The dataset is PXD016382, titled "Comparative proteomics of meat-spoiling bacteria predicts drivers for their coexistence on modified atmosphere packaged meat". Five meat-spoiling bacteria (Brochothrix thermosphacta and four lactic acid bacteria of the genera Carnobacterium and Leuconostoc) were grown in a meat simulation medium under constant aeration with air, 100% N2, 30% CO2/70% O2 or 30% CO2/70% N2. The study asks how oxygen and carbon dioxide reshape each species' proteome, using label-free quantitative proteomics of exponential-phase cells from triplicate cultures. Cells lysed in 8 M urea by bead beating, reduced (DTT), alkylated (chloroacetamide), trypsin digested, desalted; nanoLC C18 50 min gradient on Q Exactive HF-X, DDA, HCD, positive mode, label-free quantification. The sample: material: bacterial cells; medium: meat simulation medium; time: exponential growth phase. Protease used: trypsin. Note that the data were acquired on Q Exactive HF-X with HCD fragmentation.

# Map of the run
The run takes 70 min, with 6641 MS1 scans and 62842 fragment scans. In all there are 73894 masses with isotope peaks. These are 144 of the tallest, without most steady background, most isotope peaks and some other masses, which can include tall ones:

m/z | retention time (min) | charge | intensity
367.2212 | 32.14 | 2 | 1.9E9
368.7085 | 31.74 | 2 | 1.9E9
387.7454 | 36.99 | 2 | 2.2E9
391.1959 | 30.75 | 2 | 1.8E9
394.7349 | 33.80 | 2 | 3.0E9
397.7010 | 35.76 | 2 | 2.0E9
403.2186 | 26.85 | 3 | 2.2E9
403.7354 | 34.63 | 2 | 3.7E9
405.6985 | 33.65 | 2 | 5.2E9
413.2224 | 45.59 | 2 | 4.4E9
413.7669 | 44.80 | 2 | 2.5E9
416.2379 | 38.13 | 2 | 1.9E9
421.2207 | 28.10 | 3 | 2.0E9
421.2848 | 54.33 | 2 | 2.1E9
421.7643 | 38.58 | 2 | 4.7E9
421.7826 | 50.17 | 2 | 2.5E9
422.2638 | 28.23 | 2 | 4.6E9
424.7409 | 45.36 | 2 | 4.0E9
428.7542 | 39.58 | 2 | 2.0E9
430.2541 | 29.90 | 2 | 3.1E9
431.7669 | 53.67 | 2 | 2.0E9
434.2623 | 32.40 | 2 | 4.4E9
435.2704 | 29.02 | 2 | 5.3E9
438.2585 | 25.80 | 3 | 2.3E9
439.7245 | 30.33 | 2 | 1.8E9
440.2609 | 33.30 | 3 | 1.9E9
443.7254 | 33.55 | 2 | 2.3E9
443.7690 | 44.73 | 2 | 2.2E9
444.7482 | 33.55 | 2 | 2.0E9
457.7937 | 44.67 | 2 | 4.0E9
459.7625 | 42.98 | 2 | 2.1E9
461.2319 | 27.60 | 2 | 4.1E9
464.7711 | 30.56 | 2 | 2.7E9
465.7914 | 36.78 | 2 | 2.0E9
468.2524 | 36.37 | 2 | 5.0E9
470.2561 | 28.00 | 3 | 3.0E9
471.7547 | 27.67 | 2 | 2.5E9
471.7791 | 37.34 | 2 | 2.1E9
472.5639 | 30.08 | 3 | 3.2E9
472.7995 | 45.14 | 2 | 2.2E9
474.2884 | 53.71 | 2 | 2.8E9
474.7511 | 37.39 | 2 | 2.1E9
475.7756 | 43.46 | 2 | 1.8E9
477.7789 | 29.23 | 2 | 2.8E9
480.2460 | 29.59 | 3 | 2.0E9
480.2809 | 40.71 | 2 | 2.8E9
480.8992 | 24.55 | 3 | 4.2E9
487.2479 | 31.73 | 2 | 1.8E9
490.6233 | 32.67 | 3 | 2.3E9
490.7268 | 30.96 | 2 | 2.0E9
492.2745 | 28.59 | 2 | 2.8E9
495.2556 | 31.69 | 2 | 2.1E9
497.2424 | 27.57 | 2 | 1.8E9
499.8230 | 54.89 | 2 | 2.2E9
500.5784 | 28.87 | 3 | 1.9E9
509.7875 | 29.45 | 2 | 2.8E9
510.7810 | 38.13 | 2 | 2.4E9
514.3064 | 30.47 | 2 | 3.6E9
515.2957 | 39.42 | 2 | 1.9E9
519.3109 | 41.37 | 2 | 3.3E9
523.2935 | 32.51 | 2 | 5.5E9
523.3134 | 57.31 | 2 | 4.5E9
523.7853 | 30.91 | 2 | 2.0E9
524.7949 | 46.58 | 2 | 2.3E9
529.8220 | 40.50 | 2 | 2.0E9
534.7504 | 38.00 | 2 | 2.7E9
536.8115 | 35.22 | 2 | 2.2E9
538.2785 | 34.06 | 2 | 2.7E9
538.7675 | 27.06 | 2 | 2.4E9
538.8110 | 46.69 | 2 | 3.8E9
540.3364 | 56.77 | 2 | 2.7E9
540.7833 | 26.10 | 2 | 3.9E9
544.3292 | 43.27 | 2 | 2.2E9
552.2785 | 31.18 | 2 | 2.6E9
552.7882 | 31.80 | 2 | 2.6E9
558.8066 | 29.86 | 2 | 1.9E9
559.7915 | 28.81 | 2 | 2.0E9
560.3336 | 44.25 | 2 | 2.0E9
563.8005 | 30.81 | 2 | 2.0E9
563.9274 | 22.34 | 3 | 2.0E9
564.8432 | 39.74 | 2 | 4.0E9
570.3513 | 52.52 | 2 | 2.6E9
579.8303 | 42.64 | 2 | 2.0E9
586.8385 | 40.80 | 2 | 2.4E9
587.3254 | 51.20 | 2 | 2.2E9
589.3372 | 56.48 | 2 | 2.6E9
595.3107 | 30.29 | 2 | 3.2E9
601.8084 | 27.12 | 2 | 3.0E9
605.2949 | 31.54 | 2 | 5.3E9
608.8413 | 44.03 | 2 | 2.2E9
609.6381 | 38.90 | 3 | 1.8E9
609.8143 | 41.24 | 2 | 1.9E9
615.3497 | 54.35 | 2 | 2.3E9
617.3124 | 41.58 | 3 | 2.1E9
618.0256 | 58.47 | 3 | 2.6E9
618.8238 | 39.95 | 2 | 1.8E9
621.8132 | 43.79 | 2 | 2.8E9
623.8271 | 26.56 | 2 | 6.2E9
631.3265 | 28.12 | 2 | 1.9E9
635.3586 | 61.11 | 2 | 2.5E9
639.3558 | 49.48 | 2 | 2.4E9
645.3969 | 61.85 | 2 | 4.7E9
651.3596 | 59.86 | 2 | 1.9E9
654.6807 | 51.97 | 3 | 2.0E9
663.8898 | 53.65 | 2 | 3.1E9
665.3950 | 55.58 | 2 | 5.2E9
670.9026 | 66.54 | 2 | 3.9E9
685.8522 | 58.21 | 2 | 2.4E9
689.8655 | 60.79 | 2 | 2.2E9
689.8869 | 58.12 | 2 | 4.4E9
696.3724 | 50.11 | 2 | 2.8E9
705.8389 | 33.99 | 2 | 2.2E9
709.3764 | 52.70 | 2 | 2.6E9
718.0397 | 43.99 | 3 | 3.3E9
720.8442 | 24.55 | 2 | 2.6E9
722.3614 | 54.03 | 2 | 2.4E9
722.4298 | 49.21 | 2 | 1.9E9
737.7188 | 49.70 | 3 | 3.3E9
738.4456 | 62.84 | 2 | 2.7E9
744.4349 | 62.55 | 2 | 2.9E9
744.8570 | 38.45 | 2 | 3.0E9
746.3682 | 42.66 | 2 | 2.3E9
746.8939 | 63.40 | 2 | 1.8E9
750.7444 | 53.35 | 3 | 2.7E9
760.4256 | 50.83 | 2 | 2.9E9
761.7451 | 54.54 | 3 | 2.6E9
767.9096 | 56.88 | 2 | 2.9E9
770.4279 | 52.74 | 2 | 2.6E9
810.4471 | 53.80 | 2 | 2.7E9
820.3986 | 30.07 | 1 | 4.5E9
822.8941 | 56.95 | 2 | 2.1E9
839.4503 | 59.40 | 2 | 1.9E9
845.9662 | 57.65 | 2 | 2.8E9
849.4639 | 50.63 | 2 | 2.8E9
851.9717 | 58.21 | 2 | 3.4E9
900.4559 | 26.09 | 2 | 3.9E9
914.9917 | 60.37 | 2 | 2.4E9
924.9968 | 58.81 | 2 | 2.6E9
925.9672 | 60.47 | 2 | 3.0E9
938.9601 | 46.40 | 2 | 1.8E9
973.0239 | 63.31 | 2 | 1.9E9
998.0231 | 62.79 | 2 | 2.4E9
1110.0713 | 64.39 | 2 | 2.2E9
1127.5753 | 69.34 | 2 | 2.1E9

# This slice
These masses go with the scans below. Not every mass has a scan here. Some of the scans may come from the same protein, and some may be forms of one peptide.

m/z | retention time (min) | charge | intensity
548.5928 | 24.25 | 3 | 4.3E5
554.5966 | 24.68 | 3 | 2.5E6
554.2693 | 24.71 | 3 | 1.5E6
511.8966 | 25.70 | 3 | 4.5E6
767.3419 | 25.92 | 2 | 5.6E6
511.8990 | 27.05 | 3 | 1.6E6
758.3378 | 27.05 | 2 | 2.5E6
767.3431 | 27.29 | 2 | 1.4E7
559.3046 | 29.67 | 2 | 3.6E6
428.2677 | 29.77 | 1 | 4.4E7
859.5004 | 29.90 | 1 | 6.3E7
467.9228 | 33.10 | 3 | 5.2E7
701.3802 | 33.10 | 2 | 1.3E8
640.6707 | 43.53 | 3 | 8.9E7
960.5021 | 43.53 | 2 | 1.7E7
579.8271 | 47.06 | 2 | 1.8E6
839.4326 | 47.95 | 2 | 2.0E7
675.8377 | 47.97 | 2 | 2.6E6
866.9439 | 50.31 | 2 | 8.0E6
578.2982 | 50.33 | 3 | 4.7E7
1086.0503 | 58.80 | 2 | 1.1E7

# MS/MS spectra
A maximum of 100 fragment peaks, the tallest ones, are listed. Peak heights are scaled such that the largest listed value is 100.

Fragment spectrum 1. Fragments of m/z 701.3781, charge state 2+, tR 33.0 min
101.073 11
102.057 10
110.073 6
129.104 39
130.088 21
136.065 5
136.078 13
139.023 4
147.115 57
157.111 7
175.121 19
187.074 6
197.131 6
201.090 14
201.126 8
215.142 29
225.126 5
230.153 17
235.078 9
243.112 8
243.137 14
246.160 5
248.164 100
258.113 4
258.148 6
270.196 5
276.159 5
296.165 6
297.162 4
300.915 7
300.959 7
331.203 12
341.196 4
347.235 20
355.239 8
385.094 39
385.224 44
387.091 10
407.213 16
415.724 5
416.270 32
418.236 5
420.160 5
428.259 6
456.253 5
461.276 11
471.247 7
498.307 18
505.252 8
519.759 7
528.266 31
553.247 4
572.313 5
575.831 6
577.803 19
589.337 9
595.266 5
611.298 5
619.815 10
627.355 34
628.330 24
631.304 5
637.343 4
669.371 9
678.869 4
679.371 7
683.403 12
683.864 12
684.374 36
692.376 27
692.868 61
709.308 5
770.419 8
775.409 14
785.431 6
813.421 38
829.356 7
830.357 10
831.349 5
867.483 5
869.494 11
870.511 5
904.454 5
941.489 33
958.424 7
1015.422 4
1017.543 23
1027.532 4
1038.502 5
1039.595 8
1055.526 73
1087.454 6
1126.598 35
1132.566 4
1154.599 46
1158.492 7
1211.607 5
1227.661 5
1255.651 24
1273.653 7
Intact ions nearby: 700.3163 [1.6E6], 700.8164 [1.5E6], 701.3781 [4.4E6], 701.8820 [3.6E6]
Peptide candidates:
#1 RIDIEGEQNVTK - very strong
Protein: Response regulator transcription factor (RAK27_06570, A0AAW9K3N5)
Fragment matches: Q immonium (101.07), E immonium (102.06), y1-H2O (129.10), y1-NH3 (130.09), y1 (147.12), int(EG) (187.07), int(VT) (201.13), int(IE-CO) (215.14), int(IE-H2O) (225.13), y2-H2O (230.15), int(QN) (243.11), int(IE) (243.14), y2 (248.16), int(EQ) (258.11), b2 (270.20), y3 (347.24), b3 (385.22), b7 2+ (407.21), y4 (461.28), b8 2+ (471.25), b4 (498.31), b9-NH3 2+ (519.76), b9 2+ (528.27), y5-NH3 (572.31), b10 2+ (577.80), y5 (589.34), b11-NH3 2+ (619.82), b5 (627.36), b11 2+ (628.33), b6 (684.37), parent-H2O 2+ (692.38), parent-NH3 2+ (692.87), y7 (775.41), a7 (785.43), b7 (813.42), y8 (904.45), b8 (941.49), y9 (1017.54), a9 (1027.53), b9-NH3 (1038.50), b9 (1055.53), a10 (1126.60), y10 (1132.57), b10 (1154.60), b11 (1255.65)

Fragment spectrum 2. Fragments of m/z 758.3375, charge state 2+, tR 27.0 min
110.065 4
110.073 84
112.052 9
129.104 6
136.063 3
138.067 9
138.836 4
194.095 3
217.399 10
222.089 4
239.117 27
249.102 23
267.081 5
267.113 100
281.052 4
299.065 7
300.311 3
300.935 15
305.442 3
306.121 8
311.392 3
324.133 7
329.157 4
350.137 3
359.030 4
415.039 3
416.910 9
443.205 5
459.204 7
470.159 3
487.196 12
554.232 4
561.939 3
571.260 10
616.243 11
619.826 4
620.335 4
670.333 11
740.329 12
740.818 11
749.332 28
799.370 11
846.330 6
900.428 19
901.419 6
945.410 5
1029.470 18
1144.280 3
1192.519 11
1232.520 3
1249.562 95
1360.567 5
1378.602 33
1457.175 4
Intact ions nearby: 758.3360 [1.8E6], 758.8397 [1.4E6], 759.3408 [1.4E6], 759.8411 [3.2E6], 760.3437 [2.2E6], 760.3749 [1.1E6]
Peptide candidates:
#1 HEGYETEVQNN(-nh3)GR - weak
#2 HEGYETEVQN(-nh3)NGR - very weak
Protein: Response regulator transcription factor (RAK27_06570, A0AAW9K3N5), if the peptide is right
Fragment matches, taking the likeliest candidate: H immonium (110.07), a2 (239.12), b2-H2O (249.10), b2 (267.11), b3-H2O (306.12), b3 (324.13), y3 (329.16), b6-H2O 2+ (350.14), y4 (443.21), a4 (459.20), b4 (487.20), y5-NH3 (554.23), y5 (571.26), b5 (616.24), y6 (670.33), parent-H2O 2+ (749.33), y7 (799.37), b7 (846.33), y8 (900.43), b8 (945.41), y9 (1029.47), y10 (1192.52), y11-NH3 (1232.52), y11 (1249.56), y12-H2O (1360.57), y12 (1378.60)

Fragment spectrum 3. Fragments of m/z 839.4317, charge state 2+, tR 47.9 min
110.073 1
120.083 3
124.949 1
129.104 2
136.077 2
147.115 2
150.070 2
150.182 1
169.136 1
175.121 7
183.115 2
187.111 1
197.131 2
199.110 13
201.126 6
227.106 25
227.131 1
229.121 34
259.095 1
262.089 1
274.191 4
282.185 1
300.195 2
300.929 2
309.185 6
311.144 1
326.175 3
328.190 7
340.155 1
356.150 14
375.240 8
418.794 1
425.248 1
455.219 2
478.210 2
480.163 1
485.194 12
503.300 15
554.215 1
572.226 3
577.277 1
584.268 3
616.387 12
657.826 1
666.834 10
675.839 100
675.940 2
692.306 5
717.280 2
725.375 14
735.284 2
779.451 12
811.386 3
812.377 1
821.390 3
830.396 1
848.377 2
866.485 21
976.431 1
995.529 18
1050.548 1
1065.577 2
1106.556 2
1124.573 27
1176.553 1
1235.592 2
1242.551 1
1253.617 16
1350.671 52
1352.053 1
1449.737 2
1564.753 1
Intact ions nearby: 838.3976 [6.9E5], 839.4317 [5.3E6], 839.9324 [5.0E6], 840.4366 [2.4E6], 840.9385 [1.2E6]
Peptide candidates:
#1 IDVPEEESYIQTVR - very strong
Protein: Response regulator transcription factor (RAK27_06570, A0AAW9K3N5)
Fragment matches: Y immonium (136.08), int(VP-CO) (169.14), y1 (175.12), int(VP) (197.13), int(PE-CO) (199.11), a2 (201.13), int(PE) (227.11), b2 (229.12), int(EE) (259.10), y2 (274.19), a3 (300.20), int(VPE) (326.18), b3 (328.19), int(PEE) (356.15), y3 (375.24), b4 (425.25), int(VPEE) (455.22), int(PEEE) (485.19), y4 (503.30), int(PEEES) (572.23), y5 (616.39), y11-H2O 2+ (666.83), y11 2+ (675.84), y12 2+ (725.38), y6 (779.45), b7 (812.38), y7 (866.49), y8 (995.53), y9-H2O (1106.56), y9 (1124.57), y10 (1253.62), y11 (1350.67), y12 (1449.74)

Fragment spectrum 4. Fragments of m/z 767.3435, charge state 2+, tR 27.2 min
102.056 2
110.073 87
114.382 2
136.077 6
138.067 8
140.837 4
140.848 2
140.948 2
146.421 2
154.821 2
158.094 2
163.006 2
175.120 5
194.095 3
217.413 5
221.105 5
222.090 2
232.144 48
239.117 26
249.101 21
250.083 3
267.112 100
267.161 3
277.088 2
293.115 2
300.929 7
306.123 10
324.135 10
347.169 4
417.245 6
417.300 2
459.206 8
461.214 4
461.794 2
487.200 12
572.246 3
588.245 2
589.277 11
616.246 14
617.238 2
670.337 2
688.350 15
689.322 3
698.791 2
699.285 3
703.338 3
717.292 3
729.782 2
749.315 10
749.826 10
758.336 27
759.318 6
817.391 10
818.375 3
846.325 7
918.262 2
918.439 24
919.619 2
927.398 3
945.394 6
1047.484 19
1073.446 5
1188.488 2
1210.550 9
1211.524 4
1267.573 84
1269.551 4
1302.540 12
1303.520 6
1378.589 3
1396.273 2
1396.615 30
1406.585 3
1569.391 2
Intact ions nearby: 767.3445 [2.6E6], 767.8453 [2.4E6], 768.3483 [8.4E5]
Peptide candidates:
#1 HEGYETEVQNN(deam)GR - very strong
Protein: Response regulator transcription factor (RAK27_06570, A0AAW9K3N5)
Fragment matches: E immonium (102.06), H immonium (110.07), Y immonium (136.08), y1-NH3 (158.09), y1 (175.12), y2 (232.14), a2 (239.12), b2-H2O (249.10), b2 (267.11), int(YE) (293.12), b3-H2O (306.12), b3 (324.14), y3 (347.17), a4 (459.21), y4 (461.21), b4 (487.20), y5-NH3 (572.25), a5 (588.25), y5 (589.28), b5 (616.25), y6 (688.35), b6-H2O (699.29), b6 (717.29), parent-H2O 2+ (758.34), y7 (817.39), y8 (918.44), b8-H2O (927.40), y9 (1047.48), y10 (1210.55), y11 (1267.57), b11 (1302.54), y12 (1396.62)

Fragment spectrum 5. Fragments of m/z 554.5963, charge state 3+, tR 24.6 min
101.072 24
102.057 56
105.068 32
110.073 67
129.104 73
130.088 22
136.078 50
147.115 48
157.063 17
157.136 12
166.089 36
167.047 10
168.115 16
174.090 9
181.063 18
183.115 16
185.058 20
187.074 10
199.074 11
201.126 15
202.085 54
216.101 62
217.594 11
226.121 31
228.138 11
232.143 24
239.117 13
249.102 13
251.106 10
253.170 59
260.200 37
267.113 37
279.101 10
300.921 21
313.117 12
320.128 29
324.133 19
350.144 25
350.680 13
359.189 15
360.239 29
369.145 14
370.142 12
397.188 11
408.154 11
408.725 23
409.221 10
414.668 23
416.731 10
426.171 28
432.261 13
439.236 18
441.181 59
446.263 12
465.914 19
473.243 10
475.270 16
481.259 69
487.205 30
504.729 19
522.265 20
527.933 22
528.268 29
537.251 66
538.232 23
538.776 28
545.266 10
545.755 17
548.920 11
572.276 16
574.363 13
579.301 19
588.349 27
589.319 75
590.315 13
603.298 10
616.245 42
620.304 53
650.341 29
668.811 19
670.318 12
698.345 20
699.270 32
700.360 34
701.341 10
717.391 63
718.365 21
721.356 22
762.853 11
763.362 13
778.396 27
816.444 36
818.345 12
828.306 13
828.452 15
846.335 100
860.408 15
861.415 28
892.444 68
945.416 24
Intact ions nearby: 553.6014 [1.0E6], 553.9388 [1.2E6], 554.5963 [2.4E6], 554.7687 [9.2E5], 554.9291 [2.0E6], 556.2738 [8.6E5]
Compared with scan 4, this peptide measures about 128.09 Da heavier. The peaks in common include that scan's b2, b3, b4 and b5. Moved by the same mass: scan 4's y2 to 360.24 (y3 here), y3 to 475.27 (y4 here), y4 to 589.32 (y5 here), y6 to 816.44 (y7 here).
Peptide candidates:
#1 HEGYETEVQNN(deam)GRK - very strong
Protein: Response regulator transcription factor (RAK27_06570, A0AAW9K3N5)
Fragment matches: Q immonium (101.07), E immonium (102.06), H immonium (110.07), y1-H2O (129.10), y1-NH3 (130.09), Y immonium (136.08), y1 (147.12), a2 (239.12), b2-H2O (249.10), b2 (267.11), b3 (324.13), b6-H2O 2+ (350.14), y6-NH3 2+ (350.68), y6 2+ (359.19), y3 (360.24), y7 2+ (408.73), b7-H2O 2+ (414.67), y8 2+ (473.24), y4 (475.27), b4 (487.21), parent-NH3 3+ (548.92), y5-NH3 (572.28), y5 (589.32), b5 (616.25), y12 2+ (698.35), b6-H2O (699.27), y13 2+ (762.85), y13 2+ iso1 (763.36), y7 (816.44), a7 (818.35), b7 (846.34), b8 (945.42)

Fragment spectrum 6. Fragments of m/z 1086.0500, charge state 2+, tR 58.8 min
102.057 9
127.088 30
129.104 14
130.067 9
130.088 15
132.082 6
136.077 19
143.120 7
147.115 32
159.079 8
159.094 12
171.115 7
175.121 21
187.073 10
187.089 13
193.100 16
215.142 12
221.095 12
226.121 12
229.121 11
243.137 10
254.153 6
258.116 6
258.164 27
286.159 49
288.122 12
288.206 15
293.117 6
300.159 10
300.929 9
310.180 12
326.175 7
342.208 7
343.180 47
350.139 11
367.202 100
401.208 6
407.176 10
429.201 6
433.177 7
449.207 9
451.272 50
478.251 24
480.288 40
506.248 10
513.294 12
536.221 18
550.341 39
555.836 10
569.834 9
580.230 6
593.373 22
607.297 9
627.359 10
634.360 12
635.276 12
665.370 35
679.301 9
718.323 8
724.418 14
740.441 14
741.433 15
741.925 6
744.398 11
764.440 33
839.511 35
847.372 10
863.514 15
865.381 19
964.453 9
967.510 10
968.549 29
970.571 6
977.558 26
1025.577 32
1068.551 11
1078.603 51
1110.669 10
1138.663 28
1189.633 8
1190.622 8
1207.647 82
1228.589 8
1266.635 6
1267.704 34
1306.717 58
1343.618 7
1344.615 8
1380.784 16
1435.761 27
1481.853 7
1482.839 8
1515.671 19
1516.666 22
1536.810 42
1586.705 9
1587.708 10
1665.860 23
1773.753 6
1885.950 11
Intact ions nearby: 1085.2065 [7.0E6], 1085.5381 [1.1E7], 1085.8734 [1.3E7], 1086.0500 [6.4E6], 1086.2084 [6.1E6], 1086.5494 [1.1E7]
Peptide candidates:
#1 VWGYETEVETNVVDVYIR - very strong
Protein: Response regulator transcription factor (RAK27_06570, A0AAW9K3N5)
Fragment matches: E immonium (102.06), Y immonium (136.08), W immonium (159.09), y1 (175.12), int(GY-CO) (193.10), int(GY) (221.10), int(EV) (229.12), a2 (258.16), b2 (286.16), y2 (288.21), int(YE) (293.12), b3 (343.18), int(GYE) (350.14), int(WGY) (407.18), y3 (451.27), a4 (478.25), b4 (506.25), int(WGYE) (536.22), y4 (550.34), y5 (665.37), b6-H2O (718.32), y6 (764.44), b7-H2O (847.37), y7 (863.51), b7 (865.38), b8 (964.45), y8 (977.56), y9 (1078.60), y10-H2O (1189.63), y10-NH3 (1190.62), y10 (1207.65), y11 (1306.72), y12 (1435.76), y13 (1536.81), y14 (1665.86), y16 (1885.95)
Apparently also in the isolation window: ILRDELVEGIELTGEAGDDC(cam)TQDMLIGYK, charge 3, m/z 1085.21; its peaks: y1 (147.12), y2 (310.18), y3 (367.20), y4 (480.29), y5 (593.37), y6 (724.42), b6 (740.44), b7 (839.51), y8 (967.51), b8 (968.55), b9 (1025.58), y9 (1068.55), b10 (1138.66), y10 (1228.59), b11 (1267.70), y11 (1343.62), b12 (1380.78), y13 (1515.67), y14 (1586.71)

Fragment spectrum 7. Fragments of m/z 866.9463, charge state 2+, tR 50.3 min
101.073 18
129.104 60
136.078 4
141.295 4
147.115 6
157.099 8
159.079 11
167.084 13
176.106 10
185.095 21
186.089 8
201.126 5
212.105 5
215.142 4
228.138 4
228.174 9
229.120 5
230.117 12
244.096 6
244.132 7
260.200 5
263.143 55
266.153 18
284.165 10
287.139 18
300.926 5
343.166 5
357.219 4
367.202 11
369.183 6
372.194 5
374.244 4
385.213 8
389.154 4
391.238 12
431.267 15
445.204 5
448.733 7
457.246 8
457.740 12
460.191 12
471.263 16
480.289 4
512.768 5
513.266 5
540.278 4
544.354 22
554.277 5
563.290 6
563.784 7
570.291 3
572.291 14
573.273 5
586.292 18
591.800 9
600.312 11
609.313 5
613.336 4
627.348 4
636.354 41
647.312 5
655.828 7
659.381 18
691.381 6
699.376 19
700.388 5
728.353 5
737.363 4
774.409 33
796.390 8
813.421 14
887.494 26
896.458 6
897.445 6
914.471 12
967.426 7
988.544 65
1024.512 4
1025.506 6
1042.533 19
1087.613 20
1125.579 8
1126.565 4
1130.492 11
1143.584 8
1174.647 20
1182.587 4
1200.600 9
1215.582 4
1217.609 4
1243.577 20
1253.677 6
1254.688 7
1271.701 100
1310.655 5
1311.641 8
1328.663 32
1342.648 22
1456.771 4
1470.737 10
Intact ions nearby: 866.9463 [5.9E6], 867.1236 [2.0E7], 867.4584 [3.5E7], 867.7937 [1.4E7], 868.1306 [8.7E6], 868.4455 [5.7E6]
Peptide candidates:
#1 VSGLDHGADDYIVKPF - moderate
Protein: Response regulator transcription factor (RAK27_06570, A0AAW9K3N5), if the peptide is right
Fragment matches: Y immonium (136.08), b3 (244.13), y2 (263.14), b4 (357.22), b8 2+ (369.18), y3 (391.24), y10-NH3 2+ (554.28), b6 (609.31), b8 (737.36), b10 (967.43), b11 (1130.49), a12 (1215.58), b12 (1243.58), b13 (1342.65), b14 (1470.74)

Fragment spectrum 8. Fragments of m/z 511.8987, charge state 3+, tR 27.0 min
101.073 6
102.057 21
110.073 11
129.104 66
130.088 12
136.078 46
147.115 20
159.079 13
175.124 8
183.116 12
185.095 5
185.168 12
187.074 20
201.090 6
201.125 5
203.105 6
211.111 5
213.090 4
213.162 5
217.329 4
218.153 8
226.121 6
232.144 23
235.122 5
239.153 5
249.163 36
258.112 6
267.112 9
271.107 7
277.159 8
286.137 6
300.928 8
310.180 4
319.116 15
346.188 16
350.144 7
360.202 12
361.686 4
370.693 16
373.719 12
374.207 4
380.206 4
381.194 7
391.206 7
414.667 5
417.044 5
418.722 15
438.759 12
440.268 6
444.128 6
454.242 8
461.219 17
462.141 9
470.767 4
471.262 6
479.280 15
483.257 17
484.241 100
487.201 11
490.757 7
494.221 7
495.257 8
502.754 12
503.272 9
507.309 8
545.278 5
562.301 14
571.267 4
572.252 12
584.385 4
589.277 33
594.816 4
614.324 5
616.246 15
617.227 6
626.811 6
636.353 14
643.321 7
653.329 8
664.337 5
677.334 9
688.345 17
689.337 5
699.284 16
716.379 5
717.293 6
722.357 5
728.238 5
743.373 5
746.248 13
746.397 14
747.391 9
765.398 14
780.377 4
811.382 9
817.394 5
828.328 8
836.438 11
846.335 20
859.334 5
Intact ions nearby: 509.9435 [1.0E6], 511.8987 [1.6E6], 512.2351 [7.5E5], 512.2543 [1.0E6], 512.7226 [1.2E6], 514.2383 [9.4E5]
The same neutral mass as scan 4, at another charge and at about the same time. A modification may sit on another residue here, which would move the fragments between the two sites. The peaks in common include that scan's b5, b6, y1, y2, y4, y5, y6 and y7.
Peptide candidates:
#1 HEGYETEVQN(deam)NGR - moderate
#2 HEGYETEVQNN(deam)GR - very weak
Protein: Response regulator transcription factor (RAK27_06570, A0AAW9K3N5)
Fragment matches, taking the likeliest candidate: Q immonium (101.07), E immonium (102.06), H immonium (110.07), Y immonium (136.08), y1 (175.12), y2 (232.14), b2 (267.11), y3 (346.19), b6-H2O 2+ (350.14), b7-H2O 2+ (414.67), y4 (461.22), b4 (487.20), y5-NH3 (572.25), y5 (589.28), b5 (616.25), y6 (688.35), b6-H2O (699.28), b6 (717.29), y7 (817.39), b7-H2O (828.33), b7 (846.34)

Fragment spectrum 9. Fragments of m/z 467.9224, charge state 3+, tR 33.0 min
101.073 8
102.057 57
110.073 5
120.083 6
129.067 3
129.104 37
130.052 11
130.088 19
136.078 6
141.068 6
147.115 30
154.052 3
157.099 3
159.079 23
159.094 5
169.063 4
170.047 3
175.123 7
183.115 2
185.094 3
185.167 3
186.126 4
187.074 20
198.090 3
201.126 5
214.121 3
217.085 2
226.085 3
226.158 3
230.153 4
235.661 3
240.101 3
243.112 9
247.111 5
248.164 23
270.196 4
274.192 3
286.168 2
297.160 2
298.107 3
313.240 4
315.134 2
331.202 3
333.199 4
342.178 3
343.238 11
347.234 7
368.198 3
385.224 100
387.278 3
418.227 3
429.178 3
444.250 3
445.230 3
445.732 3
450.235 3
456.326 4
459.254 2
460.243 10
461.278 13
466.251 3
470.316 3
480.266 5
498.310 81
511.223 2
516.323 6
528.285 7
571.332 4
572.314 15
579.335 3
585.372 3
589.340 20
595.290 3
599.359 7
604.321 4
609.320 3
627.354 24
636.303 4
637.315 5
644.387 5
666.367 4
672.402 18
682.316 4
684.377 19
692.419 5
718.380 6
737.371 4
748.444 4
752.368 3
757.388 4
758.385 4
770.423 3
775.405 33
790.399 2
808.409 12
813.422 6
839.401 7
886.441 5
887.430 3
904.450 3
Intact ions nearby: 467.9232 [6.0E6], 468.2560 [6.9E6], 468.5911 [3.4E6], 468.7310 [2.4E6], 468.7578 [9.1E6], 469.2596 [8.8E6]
The same neutral mass as scan 1, in a different charge state and at about the same time. Shared peaks include that scan's b7, y1, y2, y3, y4, y5, y7 and y8.
Peptide candidates:
#1 RIDIEGEQNVTK - very strong
Protein: Response regulator transcription factor (RAK27_06570, A0AAW9K3N5)
Fragment matches: Q immonium (101.07), E immonium (102.06), y1-H2O (129.10), y1-NH3 (130.09), y1 (147.12), int(EG-CO) (159.08), int(EG-H2O) (169.06), int(VT-H2O) (183.12), int(NV-CO) (186.13), int(EG) (187.07), int(VT) (201.13), int(NV) (214.12), y2-H2O (230.15), int(QN) (243.11), y2 (248.16), b2 (270.20), y5-H2O 2+ (286.17), int(GEQ) (315.13), y3 (347.23), b3-NH3 (368.20), b3 (385.22), int(GEQN) (429.18), y4-NH3 (444.25), y4 (461.28), a4 (470.32), b4 (498.31), y5-H2O (571.33), y5-NH3 (572.31), y5 (589.34), a5 (599.36), b5 (627.35), b6-H2O (666.37), b6 (684.38), y6 (718.38), y7-H2O (757.39), y7-NH3 (758.39), y7 (775.41), b7 (813.42), y8-H2O (886.44), y8-NH3 (887.43), y8 (904.45)
Apparently also in the isolation window: KAQEFWK, charge 2, m/z 468.76; its peaks: y2 (333.20), y3 (480.27), b5 (604.32), y5 (737.37), b6 (790.40), y6 (808.41)

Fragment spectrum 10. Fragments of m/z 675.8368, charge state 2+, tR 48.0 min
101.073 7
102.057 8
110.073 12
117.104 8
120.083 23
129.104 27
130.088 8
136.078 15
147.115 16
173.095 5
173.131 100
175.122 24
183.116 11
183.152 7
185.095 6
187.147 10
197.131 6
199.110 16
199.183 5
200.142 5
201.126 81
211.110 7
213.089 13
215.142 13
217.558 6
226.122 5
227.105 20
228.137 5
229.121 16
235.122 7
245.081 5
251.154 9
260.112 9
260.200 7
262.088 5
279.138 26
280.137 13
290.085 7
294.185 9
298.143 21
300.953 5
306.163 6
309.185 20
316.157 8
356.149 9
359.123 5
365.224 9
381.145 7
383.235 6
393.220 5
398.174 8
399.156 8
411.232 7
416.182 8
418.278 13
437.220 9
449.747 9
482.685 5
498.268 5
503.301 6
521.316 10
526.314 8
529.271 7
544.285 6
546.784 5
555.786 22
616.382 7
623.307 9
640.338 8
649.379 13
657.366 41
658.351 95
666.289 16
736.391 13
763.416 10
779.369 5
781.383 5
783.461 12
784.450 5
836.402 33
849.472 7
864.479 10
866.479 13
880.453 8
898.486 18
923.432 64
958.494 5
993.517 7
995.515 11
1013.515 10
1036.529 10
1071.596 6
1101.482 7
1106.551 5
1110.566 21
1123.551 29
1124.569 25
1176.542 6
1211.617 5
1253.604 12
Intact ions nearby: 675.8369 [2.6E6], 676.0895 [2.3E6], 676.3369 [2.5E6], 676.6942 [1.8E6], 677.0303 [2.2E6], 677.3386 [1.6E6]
Compared with scan 3, the neutral mass is about 327.19 Da lighter. The two peak together, so the shorter may have broken off the longer in the ion source. The peaks in common include scan 3's y1, y4, y5, y7, y8, y9 and y10.
Peptide candidates:
#1 PEEESYIQTVR - strong
Protein: Response regulator transcription factor (RAK27_06570, A0AAW9K3N5)
Fragment matches: Q immonium (101.07), E immonium (102.06), Y immonium (136.08), y1 (175.12), a2 (199.11), b2 (227.11), b3 (356.15), y8 2+ (498.27), y4 (503.30), y5 (616.38), y7 (866.48), y8 (995.52), y9-H2O (1106.55), y9 (1124.57), b10 (1176.54), y10 (1253.60)

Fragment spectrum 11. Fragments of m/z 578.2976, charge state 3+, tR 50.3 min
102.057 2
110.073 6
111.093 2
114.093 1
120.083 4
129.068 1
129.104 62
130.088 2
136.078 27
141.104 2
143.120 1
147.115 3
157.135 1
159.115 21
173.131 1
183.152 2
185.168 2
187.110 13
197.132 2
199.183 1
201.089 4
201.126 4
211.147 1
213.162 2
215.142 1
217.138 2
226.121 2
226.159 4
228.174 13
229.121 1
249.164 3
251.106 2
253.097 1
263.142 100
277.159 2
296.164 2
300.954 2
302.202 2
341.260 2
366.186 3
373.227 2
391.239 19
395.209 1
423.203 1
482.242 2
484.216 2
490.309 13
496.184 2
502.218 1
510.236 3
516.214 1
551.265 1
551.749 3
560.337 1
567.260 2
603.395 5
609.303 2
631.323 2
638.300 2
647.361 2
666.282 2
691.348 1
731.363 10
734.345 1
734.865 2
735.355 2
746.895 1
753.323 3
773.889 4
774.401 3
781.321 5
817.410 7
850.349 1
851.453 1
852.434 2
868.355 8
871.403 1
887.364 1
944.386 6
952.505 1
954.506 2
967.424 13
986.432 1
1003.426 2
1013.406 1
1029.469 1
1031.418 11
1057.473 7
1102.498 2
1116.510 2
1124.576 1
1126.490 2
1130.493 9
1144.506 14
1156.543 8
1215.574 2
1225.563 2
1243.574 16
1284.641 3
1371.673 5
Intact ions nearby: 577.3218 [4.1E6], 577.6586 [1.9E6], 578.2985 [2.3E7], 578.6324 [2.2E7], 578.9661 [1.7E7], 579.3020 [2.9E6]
Peptide candidates:
#1 VSGLDHGADDYIVKPF - very strong
Protein: Response regulator transcription factor (RAK27_06570, A0AAW9K3N5)
Fragment matches: H immonium (110.07), F immonium (120.08), int(GA) (129.07), Y immonium (136.08), a2 (159.12), int(IV-CO) (185.17), b2 (187.11), int(LD-CO) (201.13), int(IV) (213.16), b3-H2O (226.12), int(KP) (226.16), int(VK) (228.17), int(LD) (229.12), int(YI-CO) (249.16), int(DH) (253.10), y2 (263.14), int(YI) (277.16), y5 2+ (302.20), int(IVK) (341.26), y3-H2O (373.23), y3 (391.24), int(GLDH) (423.20), b10 2+ (484.22), y4 (490.31), y5 (603.40), b6 (609.30), y11 2+ (631.32), y14 2+ (773.89), y15 2+ (817.41), b10 (967.42), a11 (1102.50), y10 (1124.58), b11 (1130.49), a12 (1215.57), b12-H2O (1225.56), b12 (1243.57)

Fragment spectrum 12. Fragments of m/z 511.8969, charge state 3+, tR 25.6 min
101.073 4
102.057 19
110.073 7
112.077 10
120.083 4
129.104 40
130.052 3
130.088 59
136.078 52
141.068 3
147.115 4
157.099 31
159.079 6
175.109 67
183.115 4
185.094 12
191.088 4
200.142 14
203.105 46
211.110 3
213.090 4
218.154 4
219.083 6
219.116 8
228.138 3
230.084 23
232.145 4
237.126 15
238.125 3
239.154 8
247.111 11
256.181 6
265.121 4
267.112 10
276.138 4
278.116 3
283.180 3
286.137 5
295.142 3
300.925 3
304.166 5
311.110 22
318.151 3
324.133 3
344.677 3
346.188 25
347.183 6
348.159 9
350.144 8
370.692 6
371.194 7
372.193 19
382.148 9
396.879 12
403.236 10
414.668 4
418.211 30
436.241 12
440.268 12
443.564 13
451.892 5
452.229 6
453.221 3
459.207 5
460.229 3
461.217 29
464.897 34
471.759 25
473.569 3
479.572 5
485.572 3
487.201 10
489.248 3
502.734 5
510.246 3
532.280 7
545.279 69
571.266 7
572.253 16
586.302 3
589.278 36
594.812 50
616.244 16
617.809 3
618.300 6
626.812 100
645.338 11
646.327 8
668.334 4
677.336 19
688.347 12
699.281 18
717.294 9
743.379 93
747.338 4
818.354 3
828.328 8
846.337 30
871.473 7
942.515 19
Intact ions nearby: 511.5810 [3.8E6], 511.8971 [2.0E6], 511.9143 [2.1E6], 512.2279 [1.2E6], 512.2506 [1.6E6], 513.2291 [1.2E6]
The same neutral mass as scan 4, at another charge, but 2 min earlier. A modification may sit on another residue here, which would move the fragments between the two sites. Recurring here: scan 4's b3, b4, b5, b6, y2, y4, y5 and y6.
Peptide candidates:
#1 HEGYETEVQN(deam)NGR - strong
Protein: Response regulator transcription factor (RAK27_06570, A0AAW9K3N5)
Fragment matches: Q immonium (101.07), E immonium (102.06), H immonium (110.07), Y immonium (136.08), y2 (232.15), b2 (267.11), y5 2+ (295.14), b3 (324.13), y6 2+ (344.68), y3 (346.19), b6-H2O 2+ (350.14), b7-H2O 2+ (414.67), a4 (459.21), y4 (461.22), b4 (487.20), y5-NH3 (572.25), y5 (589.28), b5 (616.24), y6 (688.35), b6-H2O (699.28), b6 (717.29), b7-H2O (828.33), b7 (846.34)

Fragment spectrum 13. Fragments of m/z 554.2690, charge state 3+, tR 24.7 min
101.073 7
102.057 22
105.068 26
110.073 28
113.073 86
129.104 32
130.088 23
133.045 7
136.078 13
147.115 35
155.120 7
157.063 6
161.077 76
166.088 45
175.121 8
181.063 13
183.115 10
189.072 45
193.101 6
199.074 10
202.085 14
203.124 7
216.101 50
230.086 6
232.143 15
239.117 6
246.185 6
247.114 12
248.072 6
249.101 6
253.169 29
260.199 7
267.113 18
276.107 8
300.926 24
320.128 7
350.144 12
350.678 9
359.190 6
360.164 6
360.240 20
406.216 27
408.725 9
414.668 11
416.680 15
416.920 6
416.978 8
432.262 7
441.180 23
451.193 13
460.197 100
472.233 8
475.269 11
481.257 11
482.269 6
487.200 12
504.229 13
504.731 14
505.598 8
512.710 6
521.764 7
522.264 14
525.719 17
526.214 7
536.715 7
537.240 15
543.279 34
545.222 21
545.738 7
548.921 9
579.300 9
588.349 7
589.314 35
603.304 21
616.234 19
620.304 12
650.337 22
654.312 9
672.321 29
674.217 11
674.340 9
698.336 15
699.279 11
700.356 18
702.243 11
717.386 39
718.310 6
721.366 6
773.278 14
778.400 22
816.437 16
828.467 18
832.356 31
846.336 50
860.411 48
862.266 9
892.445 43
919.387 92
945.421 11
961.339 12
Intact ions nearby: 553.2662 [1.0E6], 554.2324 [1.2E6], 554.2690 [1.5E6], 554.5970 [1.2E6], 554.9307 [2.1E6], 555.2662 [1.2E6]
Relative to scan 5, the neutral mass is about 0.98 Da lighter. The peaks in common include that scan's b2, b4, b7, y1 and y3.
Peptide candidates:
#1 HEGYETEVQNNGRK - strong
Protein: Response regulator transcription factor (RAK27_06570, A0AAW9K3N5)
Fragment matches: Q immonium (101.07), E immonium (102.06), H immonium (110.07), y1-H2O (129.10), y1-NH3 (130.09), Y immonium (136.08), y1 (147.12), a2 (239.12), b2-H2O (249.10), b2 (267.11), b6-H2O 2+ (350.14), y3 (360.24), b7-H2O 2+ (414.67), b4 (487.20), b9 2+ (537.24), b6-H2O (699.28), b7 (846.34)
Apparently also in the isolation window: GMSC(cam)EHC(cam)VK, charge 2, m/z 554.23; its peaks: b2 (189.07), y2 (246.19), b3 (276.11), y3 (406.22), y4 (543.28), y5 (672.32), b6 (702.24), y6 (832.36), y7 (919.39)

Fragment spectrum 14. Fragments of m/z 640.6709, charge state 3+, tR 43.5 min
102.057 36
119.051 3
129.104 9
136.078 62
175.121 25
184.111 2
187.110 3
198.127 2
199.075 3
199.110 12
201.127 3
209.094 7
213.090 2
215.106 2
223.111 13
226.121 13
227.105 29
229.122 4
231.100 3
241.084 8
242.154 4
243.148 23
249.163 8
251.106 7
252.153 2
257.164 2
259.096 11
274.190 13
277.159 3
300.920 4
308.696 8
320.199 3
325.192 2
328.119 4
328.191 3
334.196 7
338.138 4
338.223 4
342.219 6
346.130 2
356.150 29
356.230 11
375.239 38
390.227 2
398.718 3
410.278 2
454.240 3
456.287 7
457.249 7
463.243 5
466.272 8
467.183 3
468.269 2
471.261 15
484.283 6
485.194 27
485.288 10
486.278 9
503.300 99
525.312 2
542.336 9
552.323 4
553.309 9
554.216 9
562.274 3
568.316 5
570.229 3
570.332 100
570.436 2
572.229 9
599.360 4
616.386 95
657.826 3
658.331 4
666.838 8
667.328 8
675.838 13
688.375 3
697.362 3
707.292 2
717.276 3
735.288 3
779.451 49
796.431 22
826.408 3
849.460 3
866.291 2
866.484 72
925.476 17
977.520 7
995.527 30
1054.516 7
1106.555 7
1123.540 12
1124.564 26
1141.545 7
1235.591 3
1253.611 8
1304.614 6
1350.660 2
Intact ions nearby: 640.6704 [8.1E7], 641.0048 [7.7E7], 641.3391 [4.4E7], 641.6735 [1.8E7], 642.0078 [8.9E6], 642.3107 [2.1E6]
Against scan 3, the neutral mass is about 242.14 Da heavier. The peaks in common include that scan's y5, y6, y7, y8, y9, y10, y11 and y11 2+. Shifted by that mass: that scan's b2 to 471.26 (b4 here), b3 to 570.33 (b5 here), b7 to 1054.52 (b9 here).
Peptide candidates:
#1 NKIDVPEEESYIQTVR - very strong
Protein: Response regulator transcription factor (RAK27_06570, A0AAW9K3N5)
Fragment matches: E immonium (102.06), Y immonium (136.08), y1 (175.12), int(DV-CO) (187.11), int(PE-CO) (199.11), int(TV) (201.13), int(PE-H2O) (209.09), int(DV) (215.11), int(SY-CO) (223.11), b2-NH3 (226.12), int(PE) (227.11), int(ID) (229.12), int(EE-CO) (231.10), int(EE-H2O) (241.08), int(IQ) (242.15), b2 (243.15), int(SY) (251.11), y4 2+ (252.15), y2-NH3 (257.16), int(EE) (259.10), y2 (274.19), b5-NH3 2+ (277.16), y5 2+ (308.70), b6-H2O 2+ (325.19), int(EES-H2O) (328.12), int(IDV) (328.19), b6 2+ (334.20), int(PEE-H2O) (338.14), b3-H2O (338.22), int(EES) (346.13), int(PEE) (356.15), b3 (356.23), y3 (375.24), y6 2+ (390.23), b7 2+ (398.72), b4-NH3 (454.24), int(KIDV) (456.29), b8 2+ (463.24), b4 (471.26), int(PEEE) (485.19), y4-H2O (485.29), y4-NH3 (486.28), y4 (503.30), a5 (542.34), b5-H2O (552.32), b5-NH3 (553.31), b10-H2O 2+ (562.27), b5 (570.33), int(PEEES) (572.23), y5-NH3 (599.36), y5 (616.39), y11-H2O 2+ (666.84), y11-NH3 2+ (667.33), y11 2+ (675.84), int(PEEESY) (735.29), y6 (779.45), b7 (796.43), y7-NH3 (849.46), y7 (866.48), b8 (925.48), y8-H2O (977.52), y8 (995.53), b9 (1054.52), y9-H2O (1106.56), b10-H2O (1123.54), y9 (1124.56), b10 (1141.55), y10 (1253.61), b11 (1304.61), y11 (1350.66)

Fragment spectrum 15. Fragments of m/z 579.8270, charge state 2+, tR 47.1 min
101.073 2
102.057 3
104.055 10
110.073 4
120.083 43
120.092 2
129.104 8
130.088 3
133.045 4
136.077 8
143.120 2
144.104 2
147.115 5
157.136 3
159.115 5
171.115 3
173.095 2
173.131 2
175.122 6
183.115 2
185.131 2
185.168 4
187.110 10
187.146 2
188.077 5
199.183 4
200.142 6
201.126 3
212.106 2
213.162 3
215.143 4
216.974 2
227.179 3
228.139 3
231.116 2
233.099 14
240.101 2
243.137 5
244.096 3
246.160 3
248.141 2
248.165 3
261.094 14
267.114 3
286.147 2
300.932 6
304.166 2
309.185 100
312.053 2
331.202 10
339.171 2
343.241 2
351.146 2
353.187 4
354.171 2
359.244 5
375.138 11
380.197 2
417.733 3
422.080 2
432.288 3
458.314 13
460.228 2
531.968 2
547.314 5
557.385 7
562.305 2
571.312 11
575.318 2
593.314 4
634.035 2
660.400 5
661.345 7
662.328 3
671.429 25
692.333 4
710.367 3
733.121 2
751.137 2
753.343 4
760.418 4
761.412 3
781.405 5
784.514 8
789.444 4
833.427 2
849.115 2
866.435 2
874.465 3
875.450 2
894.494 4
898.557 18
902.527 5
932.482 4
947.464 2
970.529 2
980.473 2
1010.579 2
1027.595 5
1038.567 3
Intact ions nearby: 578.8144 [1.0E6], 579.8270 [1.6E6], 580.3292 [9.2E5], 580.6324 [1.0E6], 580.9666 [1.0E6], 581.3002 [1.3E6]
Peptide candidates:
#1 MENINVVLAR - very strong
Protein: Response regulator transcription factor (RAK27_06570, A0AAW9K3N5)
Fragment matches: E immonium (102.06), M immonium (104.06), y1 (175.12), a2 (233.10), y2 (246.16), b2 (261.09), y3 (359.24), b3 (375.14), y4 (458.31), y5 (557.39), parent-NH3 2+ (571.31), y6 (671.43), y7 (784.51), y8 (898.56), y9-NH3 (1010.58), y9 (1027.60)

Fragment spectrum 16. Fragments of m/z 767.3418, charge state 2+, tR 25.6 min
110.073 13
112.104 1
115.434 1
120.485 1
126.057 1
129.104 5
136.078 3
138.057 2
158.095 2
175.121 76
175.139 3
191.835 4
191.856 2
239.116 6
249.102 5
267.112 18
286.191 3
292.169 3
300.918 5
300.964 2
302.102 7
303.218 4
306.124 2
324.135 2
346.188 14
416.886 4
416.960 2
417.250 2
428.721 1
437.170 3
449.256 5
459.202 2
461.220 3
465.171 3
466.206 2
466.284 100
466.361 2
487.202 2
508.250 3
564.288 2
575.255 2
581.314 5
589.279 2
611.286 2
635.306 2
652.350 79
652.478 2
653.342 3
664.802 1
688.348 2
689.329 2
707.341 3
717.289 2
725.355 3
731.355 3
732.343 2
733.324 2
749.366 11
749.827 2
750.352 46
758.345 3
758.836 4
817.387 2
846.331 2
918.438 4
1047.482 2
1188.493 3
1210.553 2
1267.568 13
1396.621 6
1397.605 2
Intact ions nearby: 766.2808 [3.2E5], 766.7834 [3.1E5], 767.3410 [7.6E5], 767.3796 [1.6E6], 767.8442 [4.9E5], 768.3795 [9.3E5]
The same neutral mass as scan 12, at another charge and at about the same time. Shared peaks include scan 12's b3, b4, b6, b7, y3, y4, y5 and y6.
Peptide candidates:
#1 HEGYETEVQN(deam)NGR - very strong
Protein: Response regulator transcription factor (RAK27_06570, A0AAW9K3N5)
Fragment matches: H immonium (110.07), Y immonium (136.08), y1-NH3 (158.10), y1 (175.12), a2 (239.12), b2-H2O (249.10), b2 (267.11), b3-H2O (306.12), b3 (324.14), y3 (346.19), a4 (459.20), y4 (461.22), b4 (487.20), y5 (589.28), y6 (688.35), b6 (717.29), parent-H2O 2+ (758.35), parent-NH3 2+ (758.84), y7 (817.39), b7 (846.33), y8 (918.44), y9 (1047.48), b10 (1188.49), y10 (1210.55), y11 (1267.57), y12 (1396.62)

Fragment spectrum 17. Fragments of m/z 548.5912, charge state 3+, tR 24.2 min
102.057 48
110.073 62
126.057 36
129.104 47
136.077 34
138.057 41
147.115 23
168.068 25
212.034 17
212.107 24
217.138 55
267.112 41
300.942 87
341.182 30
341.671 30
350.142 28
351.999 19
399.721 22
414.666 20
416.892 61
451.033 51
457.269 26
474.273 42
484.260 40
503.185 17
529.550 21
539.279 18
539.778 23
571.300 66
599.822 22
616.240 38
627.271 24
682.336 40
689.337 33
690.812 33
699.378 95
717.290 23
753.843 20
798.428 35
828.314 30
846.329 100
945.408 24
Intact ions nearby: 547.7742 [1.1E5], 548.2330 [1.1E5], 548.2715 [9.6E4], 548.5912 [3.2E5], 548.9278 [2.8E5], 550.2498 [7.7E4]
Relative to scan 13, this peptide measures about 17.03 Da lighter. Recurring here: scan 13's b2, b7 and y1.
Peptide candidates:
#1 HEGYETEVQN(-nh3)NGRK - weak
#2 HEGYETEVQNN(-nh3)GRK - very weak
Protein: Response regulator transcription factor (RAK27_06570, A0AAW9K3N5), if the peptide is right
Fragment matches, taking the likeliest candidate: E immonium (102.06), H immonium (110.07), y1-H2O (129.10), Y immonium (136.08), y1 (147.12), b2 (267.11), y6-NH3 2+ (341.67), b6-H2O 2+ (350.14), y7 2+ (399.72), b7-H2O 2+ (414.67), y4 (474.27), y5 (571.30), b5 (616.24), y6-NH3 (682.34), y12 2+ (689.34), b6 (717.29), y13 2+ (753.84), y7 (798.43), b7-H2O (828.31), b7 (846.33), b8 (945.41)

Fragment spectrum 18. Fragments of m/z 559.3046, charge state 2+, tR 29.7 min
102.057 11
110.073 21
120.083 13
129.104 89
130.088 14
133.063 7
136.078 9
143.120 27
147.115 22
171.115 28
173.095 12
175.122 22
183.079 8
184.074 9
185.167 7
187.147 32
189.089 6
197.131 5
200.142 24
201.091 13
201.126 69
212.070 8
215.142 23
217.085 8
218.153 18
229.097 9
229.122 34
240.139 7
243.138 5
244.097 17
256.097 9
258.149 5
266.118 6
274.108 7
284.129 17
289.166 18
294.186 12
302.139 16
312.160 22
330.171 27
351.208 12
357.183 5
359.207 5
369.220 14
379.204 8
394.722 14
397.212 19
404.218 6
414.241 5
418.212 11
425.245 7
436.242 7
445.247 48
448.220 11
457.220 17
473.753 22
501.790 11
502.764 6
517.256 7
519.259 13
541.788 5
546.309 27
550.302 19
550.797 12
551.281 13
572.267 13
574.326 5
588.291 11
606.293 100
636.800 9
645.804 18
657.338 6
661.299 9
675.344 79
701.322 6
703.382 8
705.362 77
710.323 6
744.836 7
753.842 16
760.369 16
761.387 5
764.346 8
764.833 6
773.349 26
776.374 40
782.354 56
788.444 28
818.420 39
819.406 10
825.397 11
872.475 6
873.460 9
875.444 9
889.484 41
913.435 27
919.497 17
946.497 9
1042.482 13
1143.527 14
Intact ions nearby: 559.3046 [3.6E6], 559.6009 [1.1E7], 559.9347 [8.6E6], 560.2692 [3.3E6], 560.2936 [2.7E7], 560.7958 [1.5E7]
Peptide candidates:
#1 DLTIEKENR - very strong
Protein: Response regulator transcription factor (RAK27_06570, A0AAW9K3N5)
Fragment matches: E immonium (102.06), y1 (175.12), a2 (201.13), b2 (229.12), y2 (289.17), b3-H2O (312.16), b3 (330.17), y6 2+ (394.72), y3 (418.21), b4-H2O (425.25), y7-H2O 2+ (436.24), y7 2+ (445.25), y8 2+ (501.79), y4 (546.31), parent-H2O 2+ (550.30), y5-H2O (657.34), y6 (788.44), y7 (889.48)
Apparently also in the isolation window: GLKDEVAGEAK, charge 2, m/z 558.81; its peaks: y1 (147.12), b2 (171.12), y2 (218.15), y4 (404.22), b4 (414.24), y6 (574.33), y9 (946.50)

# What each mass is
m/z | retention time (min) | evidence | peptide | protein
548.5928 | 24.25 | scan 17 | HEGYETEVQN(-nh3)NGRK (uncertain) | Response regulator transcription factor (A0AAW9K3N5), if the peptide is right
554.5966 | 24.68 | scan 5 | HEGYETEVQNN(deam)GRK | Response regulator transcription factor (A0AAW9K3N5)
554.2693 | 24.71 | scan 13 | HEGYETEVQNNGRK | Response regulator transcription factor (A0AAW9K3N5)
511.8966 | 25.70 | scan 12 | HEGYETEVQN(deam)NGR | Response regulator transcription factor (A0AAW9K3N5)
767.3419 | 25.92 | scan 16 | HEGYETEVQN(deam)NGR | Response regulator transcription factor (A0AAW9K3N5)
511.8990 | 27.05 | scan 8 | HEGYETEVQN(deam)NGR (site uncertain) | Response regulator transcription factor (A0AAW9K3N5)
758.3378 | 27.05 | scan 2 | HEGYETEVQNN(-nh3)GR (only a guess) | Response regulator transcription factor (A0AAW9K3N5), if the peptide is right
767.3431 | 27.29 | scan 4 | HEGYETEVQNN(deam)GR | Response regulator transcription factor (A0AAW9K3N5)
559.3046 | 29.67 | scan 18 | DLTIEKENR | Response regulator transcription factor (A0AAW9K3N5)
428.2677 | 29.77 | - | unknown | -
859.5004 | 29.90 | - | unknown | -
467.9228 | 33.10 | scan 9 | RIDIEGEQNVTK | Response regulator transcription factor (A0AAW9K3N5)
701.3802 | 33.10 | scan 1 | RIDIEGEQNVTK | Response regulator transcription factor (A0AAW9K3N5)
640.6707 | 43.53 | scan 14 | NKIDVPEEESYIQTVR | Response regulator transcription factor (A0AAW9K3N5)
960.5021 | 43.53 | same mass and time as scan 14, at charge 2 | NKIDVPEEESYIQTVR | Response regulator transcription factor (A0AAW9K3N5)
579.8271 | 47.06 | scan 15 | MENINVVLAR | Response regulator transcription factor (A0AAW9K3N5)
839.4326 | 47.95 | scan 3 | IDVPEEESYIQTVR | Response regulator transcription factor (A0AAW9K3N5)
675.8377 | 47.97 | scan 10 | PEEESYIQTVR | Response regulator transcription factor (A0AAW9K3N5)
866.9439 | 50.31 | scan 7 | VSGLDHGADDYIVKPF (uncertain) | Response regulator transcription factor (A0AAW9K3N5), if the peptide is right
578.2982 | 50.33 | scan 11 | VSGLDHGADDYIVKPF | Response regulator transcription factor (A0AAW9K3N5)
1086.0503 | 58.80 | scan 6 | VWGYETEVETNVVDVYIR | Response regulator transcription factor (A0AAW9K3N5)

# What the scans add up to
- Scans 1, 3, 4, 5, 6, 8, 9, 10, 11, 12, 13, 14, 15, 16 and 18: 10 peptides of Response regulator transcription factor (RAK27_06570, A0AAW9K3N5). These scans cover residues 23-36, 88-103, 118-129, 137-145, 168-177, 184-201 and 205-220 of its 228 residues. Scans 2, 7 and 17 may belong here too.